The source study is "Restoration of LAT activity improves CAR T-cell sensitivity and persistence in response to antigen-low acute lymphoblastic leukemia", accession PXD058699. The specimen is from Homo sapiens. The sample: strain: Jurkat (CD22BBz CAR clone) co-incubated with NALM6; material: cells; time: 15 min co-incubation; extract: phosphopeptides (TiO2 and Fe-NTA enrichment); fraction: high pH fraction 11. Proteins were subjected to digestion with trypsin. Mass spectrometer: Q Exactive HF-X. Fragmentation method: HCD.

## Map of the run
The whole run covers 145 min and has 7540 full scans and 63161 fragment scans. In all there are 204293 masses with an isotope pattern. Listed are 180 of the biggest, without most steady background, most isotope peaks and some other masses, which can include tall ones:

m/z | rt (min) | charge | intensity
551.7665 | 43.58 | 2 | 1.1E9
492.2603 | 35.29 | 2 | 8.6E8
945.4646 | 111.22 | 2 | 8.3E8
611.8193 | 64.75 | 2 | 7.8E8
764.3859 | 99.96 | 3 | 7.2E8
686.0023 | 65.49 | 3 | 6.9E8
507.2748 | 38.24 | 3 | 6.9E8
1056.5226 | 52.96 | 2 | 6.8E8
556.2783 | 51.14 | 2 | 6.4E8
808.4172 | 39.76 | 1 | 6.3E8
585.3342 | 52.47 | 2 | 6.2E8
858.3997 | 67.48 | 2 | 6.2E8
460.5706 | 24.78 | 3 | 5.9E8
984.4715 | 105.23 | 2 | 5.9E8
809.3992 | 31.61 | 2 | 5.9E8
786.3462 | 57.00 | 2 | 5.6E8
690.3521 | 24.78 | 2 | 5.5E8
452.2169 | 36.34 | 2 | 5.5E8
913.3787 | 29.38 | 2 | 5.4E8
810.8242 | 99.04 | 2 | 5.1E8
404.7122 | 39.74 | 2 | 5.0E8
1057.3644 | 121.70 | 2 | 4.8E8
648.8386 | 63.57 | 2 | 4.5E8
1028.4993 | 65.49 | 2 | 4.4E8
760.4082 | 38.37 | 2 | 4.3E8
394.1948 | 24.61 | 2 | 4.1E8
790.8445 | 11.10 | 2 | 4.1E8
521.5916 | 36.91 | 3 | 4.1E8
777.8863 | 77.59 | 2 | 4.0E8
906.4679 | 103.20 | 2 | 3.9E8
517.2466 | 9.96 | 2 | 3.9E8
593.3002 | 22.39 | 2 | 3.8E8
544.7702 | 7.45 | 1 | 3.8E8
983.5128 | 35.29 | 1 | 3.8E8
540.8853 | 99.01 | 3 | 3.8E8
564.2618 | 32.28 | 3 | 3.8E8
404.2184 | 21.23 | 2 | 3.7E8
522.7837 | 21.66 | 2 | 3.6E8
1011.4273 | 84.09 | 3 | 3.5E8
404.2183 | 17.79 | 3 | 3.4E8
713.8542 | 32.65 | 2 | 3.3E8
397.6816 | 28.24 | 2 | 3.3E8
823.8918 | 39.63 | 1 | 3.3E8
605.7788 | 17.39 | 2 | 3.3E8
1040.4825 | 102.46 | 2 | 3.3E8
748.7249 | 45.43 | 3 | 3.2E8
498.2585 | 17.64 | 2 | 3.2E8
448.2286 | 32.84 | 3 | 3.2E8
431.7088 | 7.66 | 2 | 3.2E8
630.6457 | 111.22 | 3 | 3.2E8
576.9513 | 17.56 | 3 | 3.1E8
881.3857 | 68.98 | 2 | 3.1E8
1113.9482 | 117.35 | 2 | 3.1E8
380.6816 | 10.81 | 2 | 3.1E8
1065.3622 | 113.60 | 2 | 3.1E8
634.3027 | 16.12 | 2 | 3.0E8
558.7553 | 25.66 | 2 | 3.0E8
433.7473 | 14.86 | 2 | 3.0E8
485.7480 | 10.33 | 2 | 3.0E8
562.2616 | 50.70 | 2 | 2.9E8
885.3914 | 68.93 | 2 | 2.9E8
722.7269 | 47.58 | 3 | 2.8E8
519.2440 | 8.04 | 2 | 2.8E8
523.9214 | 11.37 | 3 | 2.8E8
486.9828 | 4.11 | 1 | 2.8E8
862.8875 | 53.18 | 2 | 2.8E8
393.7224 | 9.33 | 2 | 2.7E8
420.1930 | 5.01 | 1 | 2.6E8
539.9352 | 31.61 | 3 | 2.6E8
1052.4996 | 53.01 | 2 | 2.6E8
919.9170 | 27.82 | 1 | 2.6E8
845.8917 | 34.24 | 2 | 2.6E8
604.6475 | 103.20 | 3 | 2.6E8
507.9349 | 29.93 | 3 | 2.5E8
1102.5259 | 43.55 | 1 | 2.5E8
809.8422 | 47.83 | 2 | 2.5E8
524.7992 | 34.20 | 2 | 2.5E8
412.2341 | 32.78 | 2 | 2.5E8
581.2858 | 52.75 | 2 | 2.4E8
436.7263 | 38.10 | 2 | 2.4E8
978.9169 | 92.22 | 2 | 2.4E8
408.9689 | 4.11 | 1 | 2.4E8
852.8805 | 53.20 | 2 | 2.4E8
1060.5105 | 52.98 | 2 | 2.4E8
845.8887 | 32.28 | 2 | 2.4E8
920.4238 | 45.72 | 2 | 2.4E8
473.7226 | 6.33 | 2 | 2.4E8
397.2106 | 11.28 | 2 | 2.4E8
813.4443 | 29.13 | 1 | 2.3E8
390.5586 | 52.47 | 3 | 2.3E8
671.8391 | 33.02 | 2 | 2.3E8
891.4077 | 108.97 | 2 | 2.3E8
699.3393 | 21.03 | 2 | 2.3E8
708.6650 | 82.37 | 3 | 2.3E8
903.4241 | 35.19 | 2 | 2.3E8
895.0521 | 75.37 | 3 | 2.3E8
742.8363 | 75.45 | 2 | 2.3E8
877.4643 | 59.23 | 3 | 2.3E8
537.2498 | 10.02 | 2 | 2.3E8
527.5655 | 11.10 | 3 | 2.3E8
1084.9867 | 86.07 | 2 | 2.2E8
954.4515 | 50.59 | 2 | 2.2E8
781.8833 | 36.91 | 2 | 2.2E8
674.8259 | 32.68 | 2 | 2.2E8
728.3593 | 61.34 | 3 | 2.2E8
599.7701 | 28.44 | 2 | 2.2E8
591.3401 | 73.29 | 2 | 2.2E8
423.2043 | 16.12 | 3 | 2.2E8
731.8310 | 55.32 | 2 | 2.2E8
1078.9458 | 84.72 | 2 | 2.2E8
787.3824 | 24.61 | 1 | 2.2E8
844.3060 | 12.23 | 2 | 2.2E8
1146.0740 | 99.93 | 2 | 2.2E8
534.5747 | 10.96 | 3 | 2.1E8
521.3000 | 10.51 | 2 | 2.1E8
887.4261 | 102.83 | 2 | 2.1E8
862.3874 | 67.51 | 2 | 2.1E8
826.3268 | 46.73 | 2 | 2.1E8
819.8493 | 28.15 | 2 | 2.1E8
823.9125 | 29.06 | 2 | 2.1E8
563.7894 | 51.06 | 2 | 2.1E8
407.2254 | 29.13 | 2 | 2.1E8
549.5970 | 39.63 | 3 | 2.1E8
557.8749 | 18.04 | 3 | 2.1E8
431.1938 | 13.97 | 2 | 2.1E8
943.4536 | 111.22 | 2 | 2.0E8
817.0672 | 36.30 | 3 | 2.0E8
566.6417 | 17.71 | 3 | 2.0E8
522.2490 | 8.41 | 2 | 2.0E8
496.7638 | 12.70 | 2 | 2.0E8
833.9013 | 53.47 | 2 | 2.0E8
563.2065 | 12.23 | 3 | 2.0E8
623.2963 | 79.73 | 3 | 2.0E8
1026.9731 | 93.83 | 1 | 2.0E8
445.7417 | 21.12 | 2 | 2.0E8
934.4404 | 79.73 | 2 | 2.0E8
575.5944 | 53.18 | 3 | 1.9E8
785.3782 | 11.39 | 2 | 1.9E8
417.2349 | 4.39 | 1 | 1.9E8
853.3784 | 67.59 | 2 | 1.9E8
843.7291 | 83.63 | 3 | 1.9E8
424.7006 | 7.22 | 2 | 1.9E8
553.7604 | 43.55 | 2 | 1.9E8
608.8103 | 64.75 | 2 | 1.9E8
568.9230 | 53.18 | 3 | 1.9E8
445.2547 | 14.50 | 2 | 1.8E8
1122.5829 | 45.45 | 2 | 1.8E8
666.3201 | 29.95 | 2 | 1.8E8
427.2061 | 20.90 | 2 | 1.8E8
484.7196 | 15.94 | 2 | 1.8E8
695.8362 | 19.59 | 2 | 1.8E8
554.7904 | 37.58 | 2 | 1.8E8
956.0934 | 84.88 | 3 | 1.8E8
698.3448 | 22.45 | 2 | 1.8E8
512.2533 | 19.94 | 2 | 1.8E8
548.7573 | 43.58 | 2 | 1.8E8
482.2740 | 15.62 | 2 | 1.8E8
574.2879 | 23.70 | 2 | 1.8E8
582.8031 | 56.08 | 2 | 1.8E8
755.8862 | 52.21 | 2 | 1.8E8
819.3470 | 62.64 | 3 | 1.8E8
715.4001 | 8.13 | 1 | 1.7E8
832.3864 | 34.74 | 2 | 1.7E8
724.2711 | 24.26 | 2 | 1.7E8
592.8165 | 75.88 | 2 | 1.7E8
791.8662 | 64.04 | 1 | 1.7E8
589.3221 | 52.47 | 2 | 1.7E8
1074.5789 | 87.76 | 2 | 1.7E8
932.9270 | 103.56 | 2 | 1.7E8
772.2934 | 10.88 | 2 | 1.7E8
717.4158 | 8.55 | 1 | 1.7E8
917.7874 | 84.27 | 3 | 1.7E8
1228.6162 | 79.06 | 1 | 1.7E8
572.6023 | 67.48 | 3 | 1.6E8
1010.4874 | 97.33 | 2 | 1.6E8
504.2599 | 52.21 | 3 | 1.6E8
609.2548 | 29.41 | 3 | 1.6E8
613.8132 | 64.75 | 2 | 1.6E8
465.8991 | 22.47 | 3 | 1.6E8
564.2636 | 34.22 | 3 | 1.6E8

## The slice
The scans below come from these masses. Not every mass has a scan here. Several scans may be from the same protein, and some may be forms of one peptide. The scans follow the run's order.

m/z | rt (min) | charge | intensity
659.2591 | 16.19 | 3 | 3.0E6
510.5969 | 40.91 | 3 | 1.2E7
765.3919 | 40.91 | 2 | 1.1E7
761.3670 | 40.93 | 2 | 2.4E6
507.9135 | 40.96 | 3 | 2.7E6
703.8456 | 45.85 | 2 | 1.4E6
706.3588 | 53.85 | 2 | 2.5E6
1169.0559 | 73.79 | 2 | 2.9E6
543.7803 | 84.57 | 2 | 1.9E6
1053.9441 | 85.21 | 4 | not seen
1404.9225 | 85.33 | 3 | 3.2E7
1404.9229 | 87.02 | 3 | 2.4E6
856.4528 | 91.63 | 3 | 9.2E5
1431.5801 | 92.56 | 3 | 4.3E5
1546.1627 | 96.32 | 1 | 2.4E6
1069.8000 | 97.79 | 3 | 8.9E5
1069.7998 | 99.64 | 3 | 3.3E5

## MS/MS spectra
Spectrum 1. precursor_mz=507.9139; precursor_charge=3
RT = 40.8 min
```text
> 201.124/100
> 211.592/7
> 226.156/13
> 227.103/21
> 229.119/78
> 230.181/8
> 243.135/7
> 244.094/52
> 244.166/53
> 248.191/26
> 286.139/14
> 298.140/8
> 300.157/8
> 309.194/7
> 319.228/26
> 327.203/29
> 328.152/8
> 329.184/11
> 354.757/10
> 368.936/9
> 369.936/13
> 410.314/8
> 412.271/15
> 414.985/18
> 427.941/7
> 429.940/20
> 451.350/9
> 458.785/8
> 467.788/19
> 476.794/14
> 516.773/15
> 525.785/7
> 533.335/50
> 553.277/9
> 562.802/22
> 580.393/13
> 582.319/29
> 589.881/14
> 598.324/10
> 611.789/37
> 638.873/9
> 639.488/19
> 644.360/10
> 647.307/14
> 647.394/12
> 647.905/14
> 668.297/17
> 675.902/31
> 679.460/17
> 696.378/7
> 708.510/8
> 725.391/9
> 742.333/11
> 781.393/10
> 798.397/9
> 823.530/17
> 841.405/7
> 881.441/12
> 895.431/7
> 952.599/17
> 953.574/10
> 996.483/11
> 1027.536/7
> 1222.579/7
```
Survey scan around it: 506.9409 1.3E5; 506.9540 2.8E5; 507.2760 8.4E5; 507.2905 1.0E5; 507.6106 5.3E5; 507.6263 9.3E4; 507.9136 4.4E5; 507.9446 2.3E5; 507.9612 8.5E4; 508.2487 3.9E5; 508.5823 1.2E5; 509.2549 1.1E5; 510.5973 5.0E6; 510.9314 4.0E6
Peak labels: 201.12: a2 | 226.16: y2-18 | 229.12: b2 | 244.17: y2 | 298.14: internal EAP | 300.16: b3 | 327.20: y3-98 | 328.15: internal PET | 329.18: internal TNI | 553.28: y4 | 562.80: y10-98(2+) | 598.32: y11-98(2+) | 611.79: y10(2+) | 647.31: y11(2+) | 668.30: y5 | 781.39: y6 | 895.43: y7 | 996.48: y8 | 1027.54: y9-98 | 1222.58: y10
ID: VEAPETNIDKT(ph)PK (99%)
Protein: Zinc finger CCCH domain-containing protein 11A (ZC3H11A, O75152)

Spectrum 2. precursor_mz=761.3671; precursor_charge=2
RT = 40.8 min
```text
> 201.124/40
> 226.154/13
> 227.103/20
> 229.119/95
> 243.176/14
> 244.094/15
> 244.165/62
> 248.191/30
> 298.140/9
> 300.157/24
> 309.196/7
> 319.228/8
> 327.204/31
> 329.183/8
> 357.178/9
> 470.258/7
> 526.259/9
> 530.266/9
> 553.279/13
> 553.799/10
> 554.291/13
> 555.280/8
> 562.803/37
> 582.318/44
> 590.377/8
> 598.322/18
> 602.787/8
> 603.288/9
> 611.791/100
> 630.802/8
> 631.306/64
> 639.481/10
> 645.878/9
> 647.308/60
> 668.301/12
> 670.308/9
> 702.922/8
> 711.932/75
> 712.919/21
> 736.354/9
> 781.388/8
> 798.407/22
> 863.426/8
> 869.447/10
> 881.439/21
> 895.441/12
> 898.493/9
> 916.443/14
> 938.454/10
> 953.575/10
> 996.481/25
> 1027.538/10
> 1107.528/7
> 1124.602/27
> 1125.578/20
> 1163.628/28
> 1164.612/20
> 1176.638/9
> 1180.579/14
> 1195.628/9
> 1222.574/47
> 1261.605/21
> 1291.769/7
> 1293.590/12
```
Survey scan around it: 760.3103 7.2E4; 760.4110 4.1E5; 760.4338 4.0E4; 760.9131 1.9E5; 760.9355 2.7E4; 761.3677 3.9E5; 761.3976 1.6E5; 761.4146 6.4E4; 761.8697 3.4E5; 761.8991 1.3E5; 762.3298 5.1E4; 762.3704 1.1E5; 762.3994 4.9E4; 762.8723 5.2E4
Same neutral mass as scan 1, at another charge and at about the same time. Recurring here: that scan's y4, y5, y6, y7, y8, y10, y10(2+) and y11(2+).
Peak labels: 201.12: a2 | 226.15: y2-18 | 227.10: internal PE | 229.12: b2 | 244.17: y2 | 298.14: internal EAP | 300.16: b3 | 327.20: y3-98 | 329.18: internal TNI | 526.26: b5 | 553.28: y4 | 555.28: internal PETNI | 562.80: y10-98(2+) | 598.32: y11-98(2+) | 602.79: y10-18(2+) | 603.29: y10-18(2+)+i | 611.79: y10(2+) | 647.31: y11(2+) | 668.30: y5 | 670.31: internal PETNID | 781.39: y6 | 895.44: y7 | 898.49: y8-98 | 996.48: y8 | 1027.54: y9-98 | 1107.53: y9-18 | 1124.60: y10-98 | 1180.58: b11-98 | 1195.63: y11-98 | 1222.57: y10 | 1293.59: y11
ID: VEAPETNIDKT(ph)PK (99%)
Protein: Zinc finger CCCH domain-containing protein 11A (ZC3H11A, O75152)

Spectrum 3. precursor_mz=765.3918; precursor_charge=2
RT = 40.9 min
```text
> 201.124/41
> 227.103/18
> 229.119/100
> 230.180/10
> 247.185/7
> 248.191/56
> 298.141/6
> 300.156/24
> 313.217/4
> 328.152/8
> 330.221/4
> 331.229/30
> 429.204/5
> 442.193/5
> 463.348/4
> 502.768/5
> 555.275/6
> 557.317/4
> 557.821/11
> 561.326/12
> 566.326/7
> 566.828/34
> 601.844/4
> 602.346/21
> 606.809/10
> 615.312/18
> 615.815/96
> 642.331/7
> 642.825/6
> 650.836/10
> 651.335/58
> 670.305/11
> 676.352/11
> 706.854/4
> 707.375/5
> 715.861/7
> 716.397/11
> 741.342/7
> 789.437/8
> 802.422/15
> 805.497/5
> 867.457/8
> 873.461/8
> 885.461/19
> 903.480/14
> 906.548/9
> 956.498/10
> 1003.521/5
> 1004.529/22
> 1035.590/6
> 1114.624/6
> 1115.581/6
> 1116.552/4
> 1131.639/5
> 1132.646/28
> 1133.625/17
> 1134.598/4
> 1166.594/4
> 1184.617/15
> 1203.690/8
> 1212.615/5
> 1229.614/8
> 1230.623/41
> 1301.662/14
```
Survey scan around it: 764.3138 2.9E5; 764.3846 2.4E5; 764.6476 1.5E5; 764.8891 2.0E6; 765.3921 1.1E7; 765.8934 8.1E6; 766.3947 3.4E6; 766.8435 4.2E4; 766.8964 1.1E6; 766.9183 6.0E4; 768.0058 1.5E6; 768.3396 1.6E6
Relative to scan 1, this peptide measures about 8.05 Da heavier. The peaks in common include that scan's b2 and b3. Shifted by that mass: that scan's y4 to 561.33, y5 to 676.35, y6 to 789.44, y7 to 903.48, y8 to 1004.53.
Peak labels: 201.12: a2 | 227.10: internal PE | 229.12: b2 | 230.18: y2-18 | 248.19: y2 | 298.14: internal EAP | 300.16: b3 | 328.15: internal PET | 331.23: y3-98 | 429.20: y3 | 442.19: internal PETN | 463.35: y4-98 | 502.77: y8(2+) | 555.28: internal PETNI | 561.33: y4 | 566.83: y10-98(2+) | 602.35: y11-98(2+) | 606.81: y10-18(2+) | 615.82: y10(2+) | 642.33: y11-18(2+) | 642.83: y11-17(2+) | 651.34: y11(2+) | 670.31: internal PETNID | 676.35: y5 | 706.85: y12-18(2+) | 715.86: y12(2+) | 716.40: p-98(2+) | 741.34: b7 | 789.44: y6 | 805.50: y7-98 | 903.48: y7 | 906.55: y8-98 | 1004.53: y8 | 1035.59: y9-98 | 1116.55: y9-17 | 1132.65: y10-98 | 1184.62: b11-98 | 1203.69: y11-98 | 1212.62: y10-18 | 1230.62: y10 | 1301.66: y11
ID: VEAPETNIDK(+4)T(ph)PK(+4) (99%)
Protein: Zinc finger CCCH domain-containing protein 11A (ZC3H11A, O75152)

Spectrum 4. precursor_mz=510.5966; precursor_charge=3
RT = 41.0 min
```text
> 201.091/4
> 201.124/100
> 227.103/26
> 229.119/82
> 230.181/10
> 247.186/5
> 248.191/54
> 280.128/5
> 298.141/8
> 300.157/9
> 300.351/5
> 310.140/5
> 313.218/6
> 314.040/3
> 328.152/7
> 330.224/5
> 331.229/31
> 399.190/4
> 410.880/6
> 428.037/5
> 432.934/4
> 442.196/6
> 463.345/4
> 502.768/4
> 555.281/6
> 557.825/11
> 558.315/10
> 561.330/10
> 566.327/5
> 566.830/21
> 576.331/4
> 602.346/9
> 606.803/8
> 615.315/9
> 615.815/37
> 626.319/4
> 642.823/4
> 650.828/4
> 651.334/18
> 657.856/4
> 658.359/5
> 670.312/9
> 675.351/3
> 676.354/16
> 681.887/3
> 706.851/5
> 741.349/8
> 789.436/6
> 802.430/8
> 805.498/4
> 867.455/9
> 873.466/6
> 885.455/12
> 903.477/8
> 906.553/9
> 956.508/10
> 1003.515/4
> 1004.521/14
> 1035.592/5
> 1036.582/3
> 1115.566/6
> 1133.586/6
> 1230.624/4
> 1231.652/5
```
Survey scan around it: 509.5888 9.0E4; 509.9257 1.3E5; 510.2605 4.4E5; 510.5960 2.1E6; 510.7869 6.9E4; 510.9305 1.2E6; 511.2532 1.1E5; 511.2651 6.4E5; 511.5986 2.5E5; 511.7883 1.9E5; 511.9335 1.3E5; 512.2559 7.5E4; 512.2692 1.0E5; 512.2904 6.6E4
Same neutral mass as scan 3, in a different charge state and at about the same time. The peaks in common include scan 3's y5, y6, y7, y8, y8(2+), y10, y10(2+) and y11(2+).
Peak labels: 201.12: a2 | 227.10: internal PE | 229.12: b2 | 230.18: y2-18 | 248.19: y2 | 280.13: internal EAP-18 | 298.14: internal EAP | 300.16: b3 | 310.14: internal PET-18 | 328.15: internal PET | 331.23: y3-98 | 399.19: internal APET | 410.88: y10(3+) | 442.20: internal PETN | 463.35: y4-98 | 502.77: y8(2+) | 555.28: internal PETNI | 561.33: y4 | 566.83: y10-98(2+) | 602.35: y11-98(2+) | 606.80: y10-18(2+) | 615.82: y10(2+) | 642.82: y11-17(2+) | 651.33: y11(2+) | 676.35: y5 | 706.85: y12-18(2+) | 741.35: b7 | 789.44: y6 | 805.50: y7-98 | 903.48: y7 | 906.55: y8-98 | 1004.52: y8 | 1035.59: y9-98 | 1115.57: y9-18 | 1133.59: y9 | 1230.62: y10
ID: VEAPETNIDK(+4)T(ph)PK(+4) (99%)
Protein: Zinc finger CCCH domain-containing protein 11A (ZC3H11A, O75152)

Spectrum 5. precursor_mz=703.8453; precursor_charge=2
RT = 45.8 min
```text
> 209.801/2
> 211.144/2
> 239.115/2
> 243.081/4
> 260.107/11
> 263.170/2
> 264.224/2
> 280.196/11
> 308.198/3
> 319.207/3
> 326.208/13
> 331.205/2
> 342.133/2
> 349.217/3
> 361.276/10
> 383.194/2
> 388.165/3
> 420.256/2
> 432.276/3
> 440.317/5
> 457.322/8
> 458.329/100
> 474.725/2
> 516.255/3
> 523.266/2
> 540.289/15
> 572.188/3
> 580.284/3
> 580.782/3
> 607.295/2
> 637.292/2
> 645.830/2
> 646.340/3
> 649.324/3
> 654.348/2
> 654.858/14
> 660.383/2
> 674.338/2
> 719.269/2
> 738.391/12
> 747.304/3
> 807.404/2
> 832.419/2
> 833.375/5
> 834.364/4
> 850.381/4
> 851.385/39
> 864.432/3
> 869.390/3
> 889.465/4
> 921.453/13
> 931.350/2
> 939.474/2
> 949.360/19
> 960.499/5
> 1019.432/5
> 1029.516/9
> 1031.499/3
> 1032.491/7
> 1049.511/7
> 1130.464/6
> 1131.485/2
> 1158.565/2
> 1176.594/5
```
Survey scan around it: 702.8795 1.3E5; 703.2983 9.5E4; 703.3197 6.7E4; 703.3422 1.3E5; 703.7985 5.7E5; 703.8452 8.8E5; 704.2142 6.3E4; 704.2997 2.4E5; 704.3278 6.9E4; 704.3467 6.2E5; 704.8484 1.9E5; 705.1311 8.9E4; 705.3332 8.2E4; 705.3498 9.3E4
Peak labels: 211.14: internal PL | 263.17: b2-17 | 264.22: y2 | 280.20: b2 | 308.20: internal PPL | 349.22: b3-98 | 361.28: y3 | 420.26: b4-98 | 440.32: y4-18 | 458.33: y4 | 474.73: b10-98(2+) | 649.32: b7-98 | 654.86: p-98(2+) | 660.38: y6 | 747.30: b7 | 851.39: b9-98 | 889.47: y9 | 931.35: b9-18 | 949.36: b9 | 960.50: y10 | 1029.52: y11-98 | 1158.57: b12-98 | 1176.59: y12-98
ID: K(+4)FS(ph)AGGDSDPPLK(+4) (99%)
Protein: Zinc finger CCCH domain-containing protein 11A (ZC3H11A, O75152)

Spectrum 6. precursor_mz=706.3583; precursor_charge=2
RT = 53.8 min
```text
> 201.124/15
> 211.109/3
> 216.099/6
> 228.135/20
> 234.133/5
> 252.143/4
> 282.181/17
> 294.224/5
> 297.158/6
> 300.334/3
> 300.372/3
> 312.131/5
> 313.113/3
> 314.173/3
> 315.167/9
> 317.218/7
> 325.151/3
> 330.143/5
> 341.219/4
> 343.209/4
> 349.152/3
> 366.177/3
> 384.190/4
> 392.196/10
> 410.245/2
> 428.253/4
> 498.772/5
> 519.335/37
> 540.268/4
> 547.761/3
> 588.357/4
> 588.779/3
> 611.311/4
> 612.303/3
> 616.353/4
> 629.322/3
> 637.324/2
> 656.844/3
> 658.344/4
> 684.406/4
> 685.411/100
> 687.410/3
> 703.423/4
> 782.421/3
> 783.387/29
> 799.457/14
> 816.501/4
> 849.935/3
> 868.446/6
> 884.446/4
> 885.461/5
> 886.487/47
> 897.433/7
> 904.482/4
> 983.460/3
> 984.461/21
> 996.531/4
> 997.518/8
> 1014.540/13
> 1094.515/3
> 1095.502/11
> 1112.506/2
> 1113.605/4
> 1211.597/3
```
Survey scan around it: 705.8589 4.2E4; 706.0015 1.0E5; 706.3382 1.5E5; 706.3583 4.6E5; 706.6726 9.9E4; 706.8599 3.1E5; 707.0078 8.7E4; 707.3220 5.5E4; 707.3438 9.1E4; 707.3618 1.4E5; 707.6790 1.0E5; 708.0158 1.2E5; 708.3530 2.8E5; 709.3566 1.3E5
Peak labels: 201.12: b2 | 216.10: internal QS | 228.14: internal VQ | 282.18: b3-18 | 294.22: y2 | 297.16: internal SVQ-18 | 312.13: internal QSN-18 | 315.17: internal SVQ | 330.14: internal QSN | 343.21: y6-98(2+) | 392.20: y6(2+) | 410.25: b4-18 | 428.25: b4 | 519.34: y4 | 547.76: y9-18(2+) | 588.36: y5-98 | 611.31: b6-18 | 612.30: b6-17 | 629.32: b6 | 685.41: y6-98 | 783.39: y6 | 799.46: y7-98 | 886.49: y8-98 | 897.43: y7 | 984.46: y8 | 1014.54: y9-98 | 1094.52: y9-18 | 1095.50: y9-17 | 1112.51: y9 | 1113.61: y10-98 | 1211.60: y10
ID: LSVQSNPS(ph)PQLR(+6) (99%)
Protein: Zinc finger CCCH domain-containing protein 11A (ZC3H11A, O75152) (or a close relative)

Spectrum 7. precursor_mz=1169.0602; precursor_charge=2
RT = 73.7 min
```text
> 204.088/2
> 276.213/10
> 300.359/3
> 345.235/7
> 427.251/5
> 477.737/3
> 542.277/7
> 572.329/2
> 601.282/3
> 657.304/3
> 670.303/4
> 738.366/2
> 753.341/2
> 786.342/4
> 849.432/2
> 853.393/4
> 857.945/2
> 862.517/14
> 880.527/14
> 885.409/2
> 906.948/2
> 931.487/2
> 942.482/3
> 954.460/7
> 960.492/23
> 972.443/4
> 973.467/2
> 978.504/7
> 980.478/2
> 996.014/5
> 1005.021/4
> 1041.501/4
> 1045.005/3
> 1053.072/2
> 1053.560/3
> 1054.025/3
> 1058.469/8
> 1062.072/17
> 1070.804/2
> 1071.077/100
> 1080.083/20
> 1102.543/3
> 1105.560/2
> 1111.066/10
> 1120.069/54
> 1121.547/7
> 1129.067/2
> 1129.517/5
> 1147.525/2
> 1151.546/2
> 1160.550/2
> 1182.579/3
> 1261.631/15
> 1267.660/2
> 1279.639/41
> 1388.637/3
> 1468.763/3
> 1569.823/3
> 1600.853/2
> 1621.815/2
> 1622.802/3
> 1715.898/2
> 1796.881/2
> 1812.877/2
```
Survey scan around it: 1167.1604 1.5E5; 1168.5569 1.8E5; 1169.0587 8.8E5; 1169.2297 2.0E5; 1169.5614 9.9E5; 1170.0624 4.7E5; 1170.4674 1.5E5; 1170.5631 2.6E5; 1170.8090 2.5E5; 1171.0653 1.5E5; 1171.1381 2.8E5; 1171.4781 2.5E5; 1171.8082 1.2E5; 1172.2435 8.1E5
Peak labels: 276.21: b2 | 345.24: b3-98 | 427.25: y3 | 542.28: y4 | 601.28: b5 | 657.30: y5 | 670.30: b6-98 | 786.34: y6 | 849.43: b16-98(2+) | 885.41: y7 | 906.95: b17-98(2+) | 960.49: b9-98 | 972.44: y8 | 980.48: b18-98(2+) | 1045.01: b19-98(2+) | 1058.47: b9 | 1120.07: p-98(2+) | 1160.55: p-17(2+) | 1182.58: y10 | 1261.63: y11-18 | 1279.64: y11 | 1468.76: y13 | 1569.82: y14 | 1812.88: b17-98
ID: R(+6)LS(ph)SAS(ph)TGK(+4)PPLSVEDDFEK(+4) (80%); R(+6)LSS(ph)AS(ph)TGK(+4)PPLSVEDDFEK(+4) (15%)
Protein: Zinc finger CCCH domain-containing protein 11A (ZC3H11A, O75152) (or a close relative)

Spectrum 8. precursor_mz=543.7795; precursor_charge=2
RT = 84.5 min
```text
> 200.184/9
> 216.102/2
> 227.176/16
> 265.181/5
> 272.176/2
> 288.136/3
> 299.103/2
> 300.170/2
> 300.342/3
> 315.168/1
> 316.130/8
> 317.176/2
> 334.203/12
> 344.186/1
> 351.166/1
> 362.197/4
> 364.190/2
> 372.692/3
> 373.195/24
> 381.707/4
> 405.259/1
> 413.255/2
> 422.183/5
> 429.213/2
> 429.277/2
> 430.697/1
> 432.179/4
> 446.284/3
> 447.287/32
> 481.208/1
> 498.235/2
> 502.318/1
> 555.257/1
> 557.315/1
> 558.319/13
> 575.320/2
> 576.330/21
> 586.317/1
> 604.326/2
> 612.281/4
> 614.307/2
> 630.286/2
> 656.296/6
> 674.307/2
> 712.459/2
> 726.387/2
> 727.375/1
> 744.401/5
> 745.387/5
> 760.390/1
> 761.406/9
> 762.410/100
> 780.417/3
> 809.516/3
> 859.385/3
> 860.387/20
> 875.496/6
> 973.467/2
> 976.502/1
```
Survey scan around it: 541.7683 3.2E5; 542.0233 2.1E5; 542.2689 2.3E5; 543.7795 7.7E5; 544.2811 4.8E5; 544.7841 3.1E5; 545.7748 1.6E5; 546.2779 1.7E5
Peak labels: 227.18: b2 | 265.18: y3 | 272.18: internal IW-28 | 288.14: internal WE-28 | 300.17: internal IW | 316.13: internal WE | 334.20: y4-98 | 381.71: y7-98(2+) | 413.26: b3 | 422.18: y7-17(2+) | 429.21: internal IWE | 430.70: y7(2+) | 432.18: y4 | 447.29: y5-98 | 576.33: y6-98 | 656.30: y6-18 | 674.31: y6 | 762.41: y7-98 | 860.39: y7 | 875.50: y8-98 | 973.47: y8
ID: LIWEIS(ph)GGK(+4) (99%)
Protein: Zinc finger CCCH domain-containing protein 11A (ZC3H11A, O75152)

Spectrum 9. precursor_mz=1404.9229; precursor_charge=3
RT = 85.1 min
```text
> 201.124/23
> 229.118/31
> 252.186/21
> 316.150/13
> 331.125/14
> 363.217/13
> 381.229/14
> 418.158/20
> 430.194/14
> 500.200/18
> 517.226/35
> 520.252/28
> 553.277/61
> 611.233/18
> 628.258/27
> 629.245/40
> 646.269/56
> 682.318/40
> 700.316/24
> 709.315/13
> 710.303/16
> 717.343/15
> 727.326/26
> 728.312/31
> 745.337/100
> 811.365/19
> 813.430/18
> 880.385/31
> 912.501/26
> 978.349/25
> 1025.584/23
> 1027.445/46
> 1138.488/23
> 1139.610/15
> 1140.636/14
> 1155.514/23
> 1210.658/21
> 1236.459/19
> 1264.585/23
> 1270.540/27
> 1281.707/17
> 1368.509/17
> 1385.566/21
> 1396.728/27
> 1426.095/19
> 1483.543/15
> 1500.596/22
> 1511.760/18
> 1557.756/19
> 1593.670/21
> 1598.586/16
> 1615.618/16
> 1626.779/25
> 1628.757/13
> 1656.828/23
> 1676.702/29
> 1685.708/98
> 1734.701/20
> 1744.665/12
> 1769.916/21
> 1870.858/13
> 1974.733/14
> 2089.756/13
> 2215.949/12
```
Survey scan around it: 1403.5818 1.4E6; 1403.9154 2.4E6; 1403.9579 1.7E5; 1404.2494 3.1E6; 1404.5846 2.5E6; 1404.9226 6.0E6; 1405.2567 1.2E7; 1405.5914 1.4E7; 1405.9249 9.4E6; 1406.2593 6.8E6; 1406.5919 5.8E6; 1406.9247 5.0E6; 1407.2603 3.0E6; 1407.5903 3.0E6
Peak labels: 201.12: a2 | 229.12: b2 | 252.19: y2 | 316.15: b3 | 331.13: internal SEN | 363.22: y3-18 | 381.23: y3 | 418.16: internal SSEN | 430.19: internal SENV | 520.25: internal PSPTH | 553.28: y5 | 628.26: b6-18 | 629.25: b6-17 | 646.27: b6 | 682.32: y6 | 717.34: a7 | 727.33: b7-18 | 728.31: b7-17 | 745.34: b7 | 811.37: y7 | 880.39: y8-98 | 1027.45: y9-98 | 1155.51: y10-98 | 1236.46: y10-17 | 1264.59: b12 | 1270.54: y11-98 | 1368.51: y11 | 1385.57: y12-98 | 1426.10: y26-98(2+) | 1483.54: y12 | 1500.60: y13-98 | 1557.76: b15 | 1593.67: y29-98(2+) | 1615.62: y14-98 | 1656.83: b16 | 1685.71: y31-98(2+) | 1734.70: y31(2+) | 1744.67: y15-98 | 1769.92: b17 | 1974.73: y17-98 | 2089.76: y18-98
ID: VESSENVPSPTHPPVVINAADDDEDDDDQFS(ph)EEGDETK(+4) (98%)
Protein: Zinc finger CCCH domain-containing protein 11A (ZC3H11A, O75152)

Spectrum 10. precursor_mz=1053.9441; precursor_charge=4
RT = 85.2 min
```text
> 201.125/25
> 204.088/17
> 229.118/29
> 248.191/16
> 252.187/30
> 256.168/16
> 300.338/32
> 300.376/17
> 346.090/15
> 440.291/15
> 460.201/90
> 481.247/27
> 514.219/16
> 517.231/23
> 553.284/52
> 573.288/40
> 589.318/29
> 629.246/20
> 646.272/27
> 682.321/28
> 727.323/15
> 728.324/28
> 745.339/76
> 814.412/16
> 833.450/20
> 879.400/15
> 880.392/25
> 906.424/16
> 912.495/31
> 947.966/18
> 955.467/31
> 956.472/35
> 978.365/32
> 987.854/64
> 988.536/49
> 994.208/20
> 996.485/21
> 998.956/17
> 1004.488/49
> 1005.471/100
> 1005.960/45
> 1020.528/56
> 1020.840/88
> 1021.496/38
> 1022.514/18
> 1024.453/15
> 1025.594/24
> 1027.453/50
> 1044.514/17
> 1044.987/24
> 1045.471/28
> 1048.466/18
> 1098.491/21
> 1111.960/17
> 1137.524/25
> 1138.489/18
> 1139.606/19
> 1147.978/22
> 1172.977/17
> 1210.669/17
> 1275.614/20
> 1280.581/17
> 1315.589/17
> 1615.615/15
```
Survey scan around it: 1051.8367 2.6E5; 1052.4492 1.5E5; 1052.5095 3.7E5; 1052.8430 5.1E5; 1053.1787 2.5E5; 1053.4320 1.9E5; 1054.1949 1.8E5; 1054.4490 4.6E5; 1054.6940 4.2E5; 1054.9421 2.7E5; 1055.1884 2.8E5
Same neutral mass as scan 9, in a different charge state and at about the same time. Shared peaks include that scan's b2, b6, b7, y2, y5 and y6.
Peak labels: 201.13: a2 | 229.12: b2 | 252.19: y2 | 346.09: internal DDD | 514.22: b5-18 | 553.28: y5 | 629.25: b6-17 | 646.27: b6 | 682.32: y6 | 727.32: b7-18 | 745.34: b7 | 880.39: y8-98 | 978.37: y8 | 1027.45: y9-98 | 1615.62: y14-98
ID: VESSENVPSPTHPPVVINAADDDEDDDDQFS(ph)EEGDETK(+4) (90%)
Protein: Zinc finger CCCH domain-containing protein 11A (ZC3H11A, O75152)

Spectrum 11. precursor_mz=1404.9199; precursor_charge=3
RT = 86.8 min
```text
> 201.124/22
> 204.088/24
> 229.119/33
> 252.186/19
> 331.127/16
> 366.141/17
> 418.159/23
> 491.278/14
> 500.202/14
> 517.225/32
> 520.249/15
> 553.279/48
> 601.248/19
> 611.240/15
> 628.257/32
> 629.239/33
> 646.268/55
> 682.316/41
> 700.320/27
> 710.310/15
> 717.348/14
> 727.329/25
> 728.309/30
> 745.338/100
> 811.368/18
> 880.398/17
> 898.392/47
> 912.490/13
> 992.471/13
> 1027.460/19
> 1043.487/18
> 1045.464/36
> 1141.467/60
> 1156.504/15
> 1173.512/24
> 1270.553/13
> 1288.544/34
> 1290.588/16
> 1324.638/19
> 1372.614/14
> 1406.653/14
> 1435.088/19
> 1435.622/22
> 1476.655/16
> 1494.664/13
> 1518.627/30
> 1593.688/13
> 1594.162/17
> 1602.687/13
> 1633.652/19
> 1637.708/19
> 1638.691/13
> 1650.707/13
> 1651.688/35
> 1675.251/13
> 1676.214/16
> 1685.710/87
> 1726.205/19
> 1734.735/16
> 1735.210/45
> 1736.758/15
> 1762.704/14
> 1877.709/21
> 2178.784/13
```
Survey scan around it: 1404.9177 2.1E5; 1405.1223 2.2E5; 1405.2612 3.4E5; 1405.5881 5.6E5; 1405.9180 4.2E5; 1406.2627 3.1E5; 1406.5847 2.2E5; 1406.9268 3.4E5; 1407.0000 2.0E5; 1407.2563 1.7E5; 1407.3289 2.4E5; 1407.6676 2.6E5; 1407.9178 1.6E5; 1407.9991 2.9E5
The same precursor as scan 9, but 2 min later. A modification may sit on another residue here, which would move the fragments between the two sites. Recurring here: that scan's b2, b6, b7, y2, y5, y6, y7 and y31(2+).
Peak labels: 201.12: a2 | 229.12: b2 | 252.19: y2 | 331.13: internal SEN | 418.16: internal SSEN | 553.28: y5 | 628.26: b6-18 | 629.24: b6-17 | 646.27: b6 | 682.32: y6 | 717.35: a7 | 727.33: b7-18 | 728.31: b7-17 | 745.34: b7 | 811.37: y7 | 880.40: y8-18 | 898.39: y8 | 1027.46: y9-18 | 1045.46: y9 | 1156.50: y10-17 | 1173.51: y10 | 1270.55: y11-18 | 1288.54: y11 | 1435.09: y26(2+) | 1518.63: y13 | 1593.69: y29-18(2+) | 1594.16: y29-17(2+) | 1602.69: y29(2+) | 1633.65: y14 | 1637.71: b15 | 1685.71: y31-98(2+) | 1726.21: y31-17(2+) | 1734.74: y31(2+) | 1736.76: b16 | 1762.70: y15 | 1877.71: y16 | 2178.78: y19
ID: VESSENVPS(ph)PTHPPVVINAADDDEDDDDQFSEEGDETK(+4) (85%); VESSENVPSPT(ph)HPPVVINAADDDEDDDDQFSEEGDETK(+4) (15%)
Protein: Zinc finger CCCH domain-containing protein 11A (ZC3H11A, O75152)

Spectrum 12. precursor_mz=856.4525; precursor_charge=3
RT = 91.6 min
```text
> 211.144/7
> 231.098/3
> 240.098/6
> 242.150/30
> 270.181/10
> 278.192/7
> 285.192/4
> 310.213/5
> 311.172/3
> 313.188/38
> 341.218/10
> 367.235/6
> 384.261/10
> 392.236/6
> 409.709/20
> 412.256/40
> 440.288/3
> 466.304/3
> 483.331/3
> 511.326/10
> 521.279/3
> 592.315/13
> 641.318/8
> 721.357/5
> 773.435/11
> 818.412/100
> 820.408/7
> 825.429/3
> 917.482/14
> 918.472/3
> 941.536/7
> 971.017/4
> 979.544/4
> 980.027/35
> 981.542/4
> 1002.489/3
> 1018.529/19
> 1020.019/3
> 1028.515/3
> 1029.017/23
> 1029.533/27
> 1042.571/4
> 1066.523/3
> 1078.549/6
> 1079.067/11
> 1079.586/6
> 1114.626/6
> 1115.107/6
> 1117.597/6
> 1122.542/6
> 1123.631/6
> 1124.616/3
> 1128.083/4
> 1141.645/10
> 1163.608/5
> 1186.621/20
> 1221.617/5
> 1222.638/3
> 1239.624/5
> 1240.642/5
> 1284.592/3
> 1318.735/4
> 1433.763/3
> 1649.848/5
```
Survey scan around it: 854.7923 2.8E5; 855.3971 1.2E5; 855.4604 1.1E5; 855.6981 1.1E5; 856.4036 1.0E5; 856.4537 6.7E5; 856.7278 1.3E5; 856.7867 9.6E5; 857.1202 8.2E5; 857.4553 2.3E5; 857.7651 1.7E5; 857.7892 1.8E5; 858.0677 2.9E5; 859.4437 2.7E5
Peak labels: 211.14: internal PL | 242.15: b3 | 270.18: internal VAV | 278.19: y2 | 285.19: a4 | 310.21: internal VPL | 313.19: b4 | 341.22: internal AVAV | 367.24: internal AVVP | 384.26: a5 | 392.24: y3 | 409.71: y7(2+) | 412.26: b5 | 483.33: a6 | 511.33: b6 | 521.28: y4 | 592.32: y5 | 641.32: internal PLVSED | 721.36: y6 | 818.41: y7 | 825.43: y15-98(2+) | 917.48: y8 | 980.03: y18-98(2+) | 1018.53: y9 | 1020.02: y18-18(2+) | 1029.02: y18(2+) | 1078.55: y19(2+) | 1117.60: y10 | 1128.08: y20(2+) | 1163.61: y21(2+) | 1186.62: y11-98 | 1284.59: y11 | 1318.74: y12-98 | 1433.76: y13-98 | 1649.85: y15-98
ID: AAVAVVPLVSEDK(+4)S(ph)VTVPEAENPR(+6) (99%)
Protein: Zinc finger CCCH domain-containing protein 11A (ZC3H11A, O75152)

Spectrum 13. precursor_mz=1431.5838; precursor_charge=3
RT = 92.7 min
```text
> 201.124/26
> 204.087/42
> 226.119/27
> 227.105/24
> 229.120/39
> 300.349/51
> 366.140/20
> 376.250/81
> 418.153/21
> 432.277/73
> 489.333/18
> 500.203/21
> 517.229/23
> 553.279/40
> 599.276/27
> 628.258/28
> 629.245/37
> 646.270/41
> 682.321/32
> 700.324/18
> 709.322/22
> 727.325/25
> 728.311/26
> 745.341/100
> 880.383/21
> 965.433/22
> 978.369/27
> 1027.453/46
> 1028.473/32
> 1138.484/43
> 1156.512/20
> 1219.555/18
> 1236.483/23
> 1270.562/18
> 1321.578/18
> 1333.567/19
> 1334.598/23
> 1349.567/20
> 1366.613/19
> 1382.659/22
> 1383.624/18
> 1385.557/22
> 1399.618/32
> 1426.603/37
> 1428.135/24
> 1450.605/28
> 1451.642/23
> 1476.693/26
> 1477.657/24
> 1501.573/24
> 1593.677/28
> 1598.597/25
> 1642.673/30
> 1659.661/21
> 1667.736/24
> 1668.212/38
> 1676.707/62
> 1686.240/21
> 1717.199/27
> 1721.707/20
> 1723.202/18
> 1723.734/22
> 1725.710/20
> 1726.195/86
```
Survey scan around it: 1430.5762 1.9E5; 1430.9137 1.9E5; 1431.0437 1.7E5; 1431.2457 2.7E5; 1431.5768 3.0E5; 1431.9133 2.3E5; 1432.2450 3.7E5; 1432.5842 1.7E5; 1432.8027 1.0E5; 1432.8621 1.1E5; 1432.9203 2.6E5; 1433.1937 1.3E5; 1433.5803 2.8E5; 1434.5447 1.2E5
Relative to scan 10, this peptide measures about 79.98 Da heavier. Recurring here: scan 10's b2, b6, b7, y5, y6 and y8.
Peak labels: 201.12: a2 | 229.12: b2 | 553.28: y5 | 628.26: b6-18 | 629.25: b6-17 | 646.27: b6 | 682.32: y6 | 727.33: b7-18 | 728.31: b7-17 | 745.34: b7 | 880.38: y8-98 | 978.37: y8 | 1027.45: y9-98 | 1236.48: y10-17 | 1270.56: y11-98 | 1385.56: y12-98 | 1593.68: y29-98(2+) | 1598.60: y13 | 1642.67: y29(2+) | 1725.71: y31-98(2+) | 1726.20: y30(2+)
ID: VESSENVPS(ph)PTHPPVVINAADDDEDDDDQFS(ph)EEGDETK(+4) (85%)
Protein: Zinc finger CCCH domain-containing protein 11A (ZC3H11A, O75152)

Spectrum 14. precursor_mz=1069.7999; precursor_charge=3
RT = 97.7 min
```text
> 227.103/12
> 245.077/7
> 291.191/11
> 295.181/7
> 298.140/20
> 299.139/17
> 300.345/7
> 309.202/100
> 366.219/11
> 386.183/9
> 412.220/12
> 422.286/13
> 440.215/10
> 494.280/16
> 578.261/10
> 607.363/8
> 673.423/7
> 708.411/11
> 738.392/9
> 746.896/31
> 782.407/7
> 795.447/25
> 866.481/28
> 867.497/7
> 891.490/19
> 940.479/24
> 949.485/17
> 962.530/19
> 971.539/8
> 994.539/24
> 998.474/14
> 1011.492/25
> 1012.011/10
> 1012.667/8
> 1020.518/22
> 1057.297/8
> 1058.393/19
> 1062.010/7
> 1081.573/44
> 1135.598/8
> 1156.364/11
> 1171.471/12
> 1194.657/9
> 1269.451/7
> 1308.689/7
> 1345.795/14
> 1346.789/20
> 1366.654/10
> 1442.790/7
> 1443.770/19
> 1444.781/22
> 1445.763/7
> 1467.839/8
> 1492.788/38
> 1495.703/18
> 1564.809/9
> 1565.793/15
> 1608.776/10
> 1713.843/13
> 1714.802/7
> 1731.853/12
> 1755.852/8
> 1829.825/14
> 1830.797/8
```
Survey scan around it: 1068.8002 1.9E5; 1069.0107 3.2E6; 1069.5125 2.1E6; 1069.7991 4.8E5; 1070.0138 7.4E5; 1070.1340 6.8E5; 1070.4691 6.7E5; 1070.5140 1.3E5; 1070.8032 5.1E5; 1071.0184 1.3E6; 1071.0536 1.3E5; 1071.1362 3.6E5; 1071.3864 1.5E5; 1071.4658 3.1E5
Peak labels: 295.18: y2 | 298.14: internal EAP | 366.22: y3 | 412.22: internal PSNL | 494.28: y4 | 607.36: y5 | 708.41: y6 | 746.90: y14(2+) | 782.41: y15(2+) | 795.45: y7 | 866.48: y8 | 994.54: y9 | 1057.30: b9 | 1058.39: b10-98 | 1081.57: y10 | 1156.36: b10 | 1171.47: b11-98 | 1194.66: y11 | 1269.45: b11 | 1308.69: y12 | 1492.79: y14
ID: S(ph)GEDESQEDVLMDEAPSNLSQASTLQANR(+6) (55%); SGEDES(ph)QEDVLMDEAPSNLSQASTLQANR(+6) (40%)
Protein: E3 ubiquitin-protein ligase HUWE1 (HUWE1, Q7Z6Z7)

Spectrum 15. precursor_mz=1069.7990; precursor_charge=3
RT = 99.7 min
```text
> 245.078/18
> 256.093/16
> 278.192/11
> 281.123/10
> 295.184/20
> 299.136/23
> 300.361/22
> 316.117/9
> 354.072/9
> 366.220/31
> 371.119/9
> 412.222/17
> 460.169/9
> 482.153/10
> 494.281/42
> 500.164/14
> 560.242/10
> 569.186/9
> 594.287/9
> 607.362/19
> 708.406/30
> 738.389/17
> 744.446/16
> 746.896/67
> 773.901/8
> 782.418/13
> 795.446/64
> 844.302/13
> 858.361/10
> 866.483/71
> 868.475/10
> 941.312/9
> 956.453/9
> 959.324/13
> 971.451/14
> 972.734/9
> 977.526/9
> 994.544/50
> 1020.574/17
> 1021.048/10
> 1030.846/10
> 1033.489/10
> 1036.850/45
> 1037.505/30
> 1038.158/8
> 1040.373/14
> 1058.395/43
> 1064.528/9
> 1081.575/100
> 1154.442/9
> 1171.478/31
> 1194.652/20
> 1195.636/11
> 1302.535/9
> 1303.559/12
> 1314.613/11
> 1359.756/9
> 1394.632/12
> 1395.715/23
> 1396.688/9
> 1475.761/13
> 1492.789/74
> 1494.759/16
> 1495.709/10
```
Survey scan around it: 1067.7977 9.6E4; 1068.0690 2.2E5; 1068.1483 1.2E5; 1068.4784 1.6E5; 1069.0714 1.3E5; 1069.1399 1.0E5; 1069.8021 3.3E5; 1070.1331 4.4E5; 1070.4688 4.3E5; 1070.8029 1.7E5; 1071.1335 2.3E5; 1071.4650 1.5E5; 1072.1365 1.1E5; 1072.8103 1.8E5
Peak labels: 245.08: internal ED | 256.09: b3-98 | 281.12: internal PSN-18 | 295.18: y2 | 299.14: internal PSN | 316.12: internal DEA | 354.07: b3 | 366.22: y3 | 371.12: b4-98 | 412.22: internal PSNL | 460.17: internal DESQ | 494.28: y4 | 500.16: b5-98 | 607.36: y5 | 708.41: y6 | 738.39: y14-17(2+) | 746.90: y14(2+) | 773.90: y15-17(2+) | 782.42: y15(2+) | 795.45: y7 | 844.30: b8-98 | 866.48: y8 | 959.32: b9-98 | 977.53: y9-17 | 994.54: y9 | 1058.40: b10-98 | 1081.58: y10 | 1171.48: b11-98 | 1194.65: y11 | 1302.54: b12-98 | 1475.76: y14-17 | 1492.79: y14
ID: S(ph)GEDESQEDVLMDEAPSNLSQASTLQANR(+6) (90%); SGEDES(ph)QEDVLMDEAPSNLSQASTLQANR(+6) (5%)
Protein: E3 ubiquitin-protein ligase HUWE1 (HUWE1, Q7Z6Z7)

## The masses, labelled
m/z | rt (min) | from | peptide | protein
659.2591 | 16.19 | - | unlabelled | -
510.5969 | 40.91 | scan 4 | VEAPETNIDK(+4)T(ph)PK(+4) | ZC3H11A
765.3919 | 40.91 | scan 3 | VEAPETNIDK(+4)T(ph)PK(+4) | ZC3H11A
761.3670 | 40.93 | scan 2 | VEAPETNIDKT(ph)PK | ZC3H11A
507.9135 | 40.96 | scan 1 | VEAPETNIDKT(ph)PK | ZC3H11A
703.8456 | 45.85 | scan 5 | K(+4)FS(ph)AGGDSDPPLK(+4) | ZC3H11A
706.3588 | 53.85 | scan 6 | LSVQSNPS(ph)PQLR(+6) | ZC3H11A (or a close relative)
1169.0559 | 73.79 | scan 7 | R(+6)LS(ph)SAS(ph)TGK(+4)PPLSVEDDFEK(+4) (site uncertain) | ZC3H11A (or a close relative)
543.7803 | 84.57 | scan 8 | LIWEIS(ph)GGK(+4) | ZC3H11A
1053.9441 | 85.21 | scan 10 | VESSENVPSPTHPPVVINAADDDEDDDDQFS(ph)EEGDETK(+4) | ZC3H11A
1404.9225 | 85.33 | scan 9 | VESSENVPSPTHPPVVINAADDDEDDDDQFS(ph)EEGDETK(+4) | ZC3H11A
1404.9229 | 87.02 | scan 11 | VESSENVPS(ph)PTHPPVVINAADDDEDDDDQFSEEGDETK(+4) (site uncertain) | ZC3H11A
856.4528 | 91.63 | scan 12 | AAVAVVPLVSEDK(+4)S(ph)VTVPEAENPR(+6) | ZC3H11A
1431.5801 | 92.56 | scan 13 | VESSENVPS(ph)PTHPPVVINAADDDEDDDDQFS(ph)EEGDETK(+4) | ZC3H11A
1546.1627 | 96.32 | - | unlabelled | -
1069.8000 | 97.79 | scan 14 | S(ph)GEDESQEDVLMDEAPSNLSQASTLQANR(+6) (site uncertain) | HUWE1
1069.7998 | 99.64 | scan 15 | S(ph)GEDESQEDVLMDEAPSNLSQASTLQANR(+6) (site uncertain) | HUWE1

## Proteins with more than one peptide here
- Scans 1, 2, 3, 4, 5, 6, 7, 8, 9, 10, 11, 12 and 13: 7 peptides of Zinc finger CCCH domain-containing protein 11A (ZC3H11A, O75152). These scans cover residues 125-136, 141-178, 288-300, 311-323, 700-723 and 756-784 of its 810 residues. 2 of the peptides could also come from a close relative.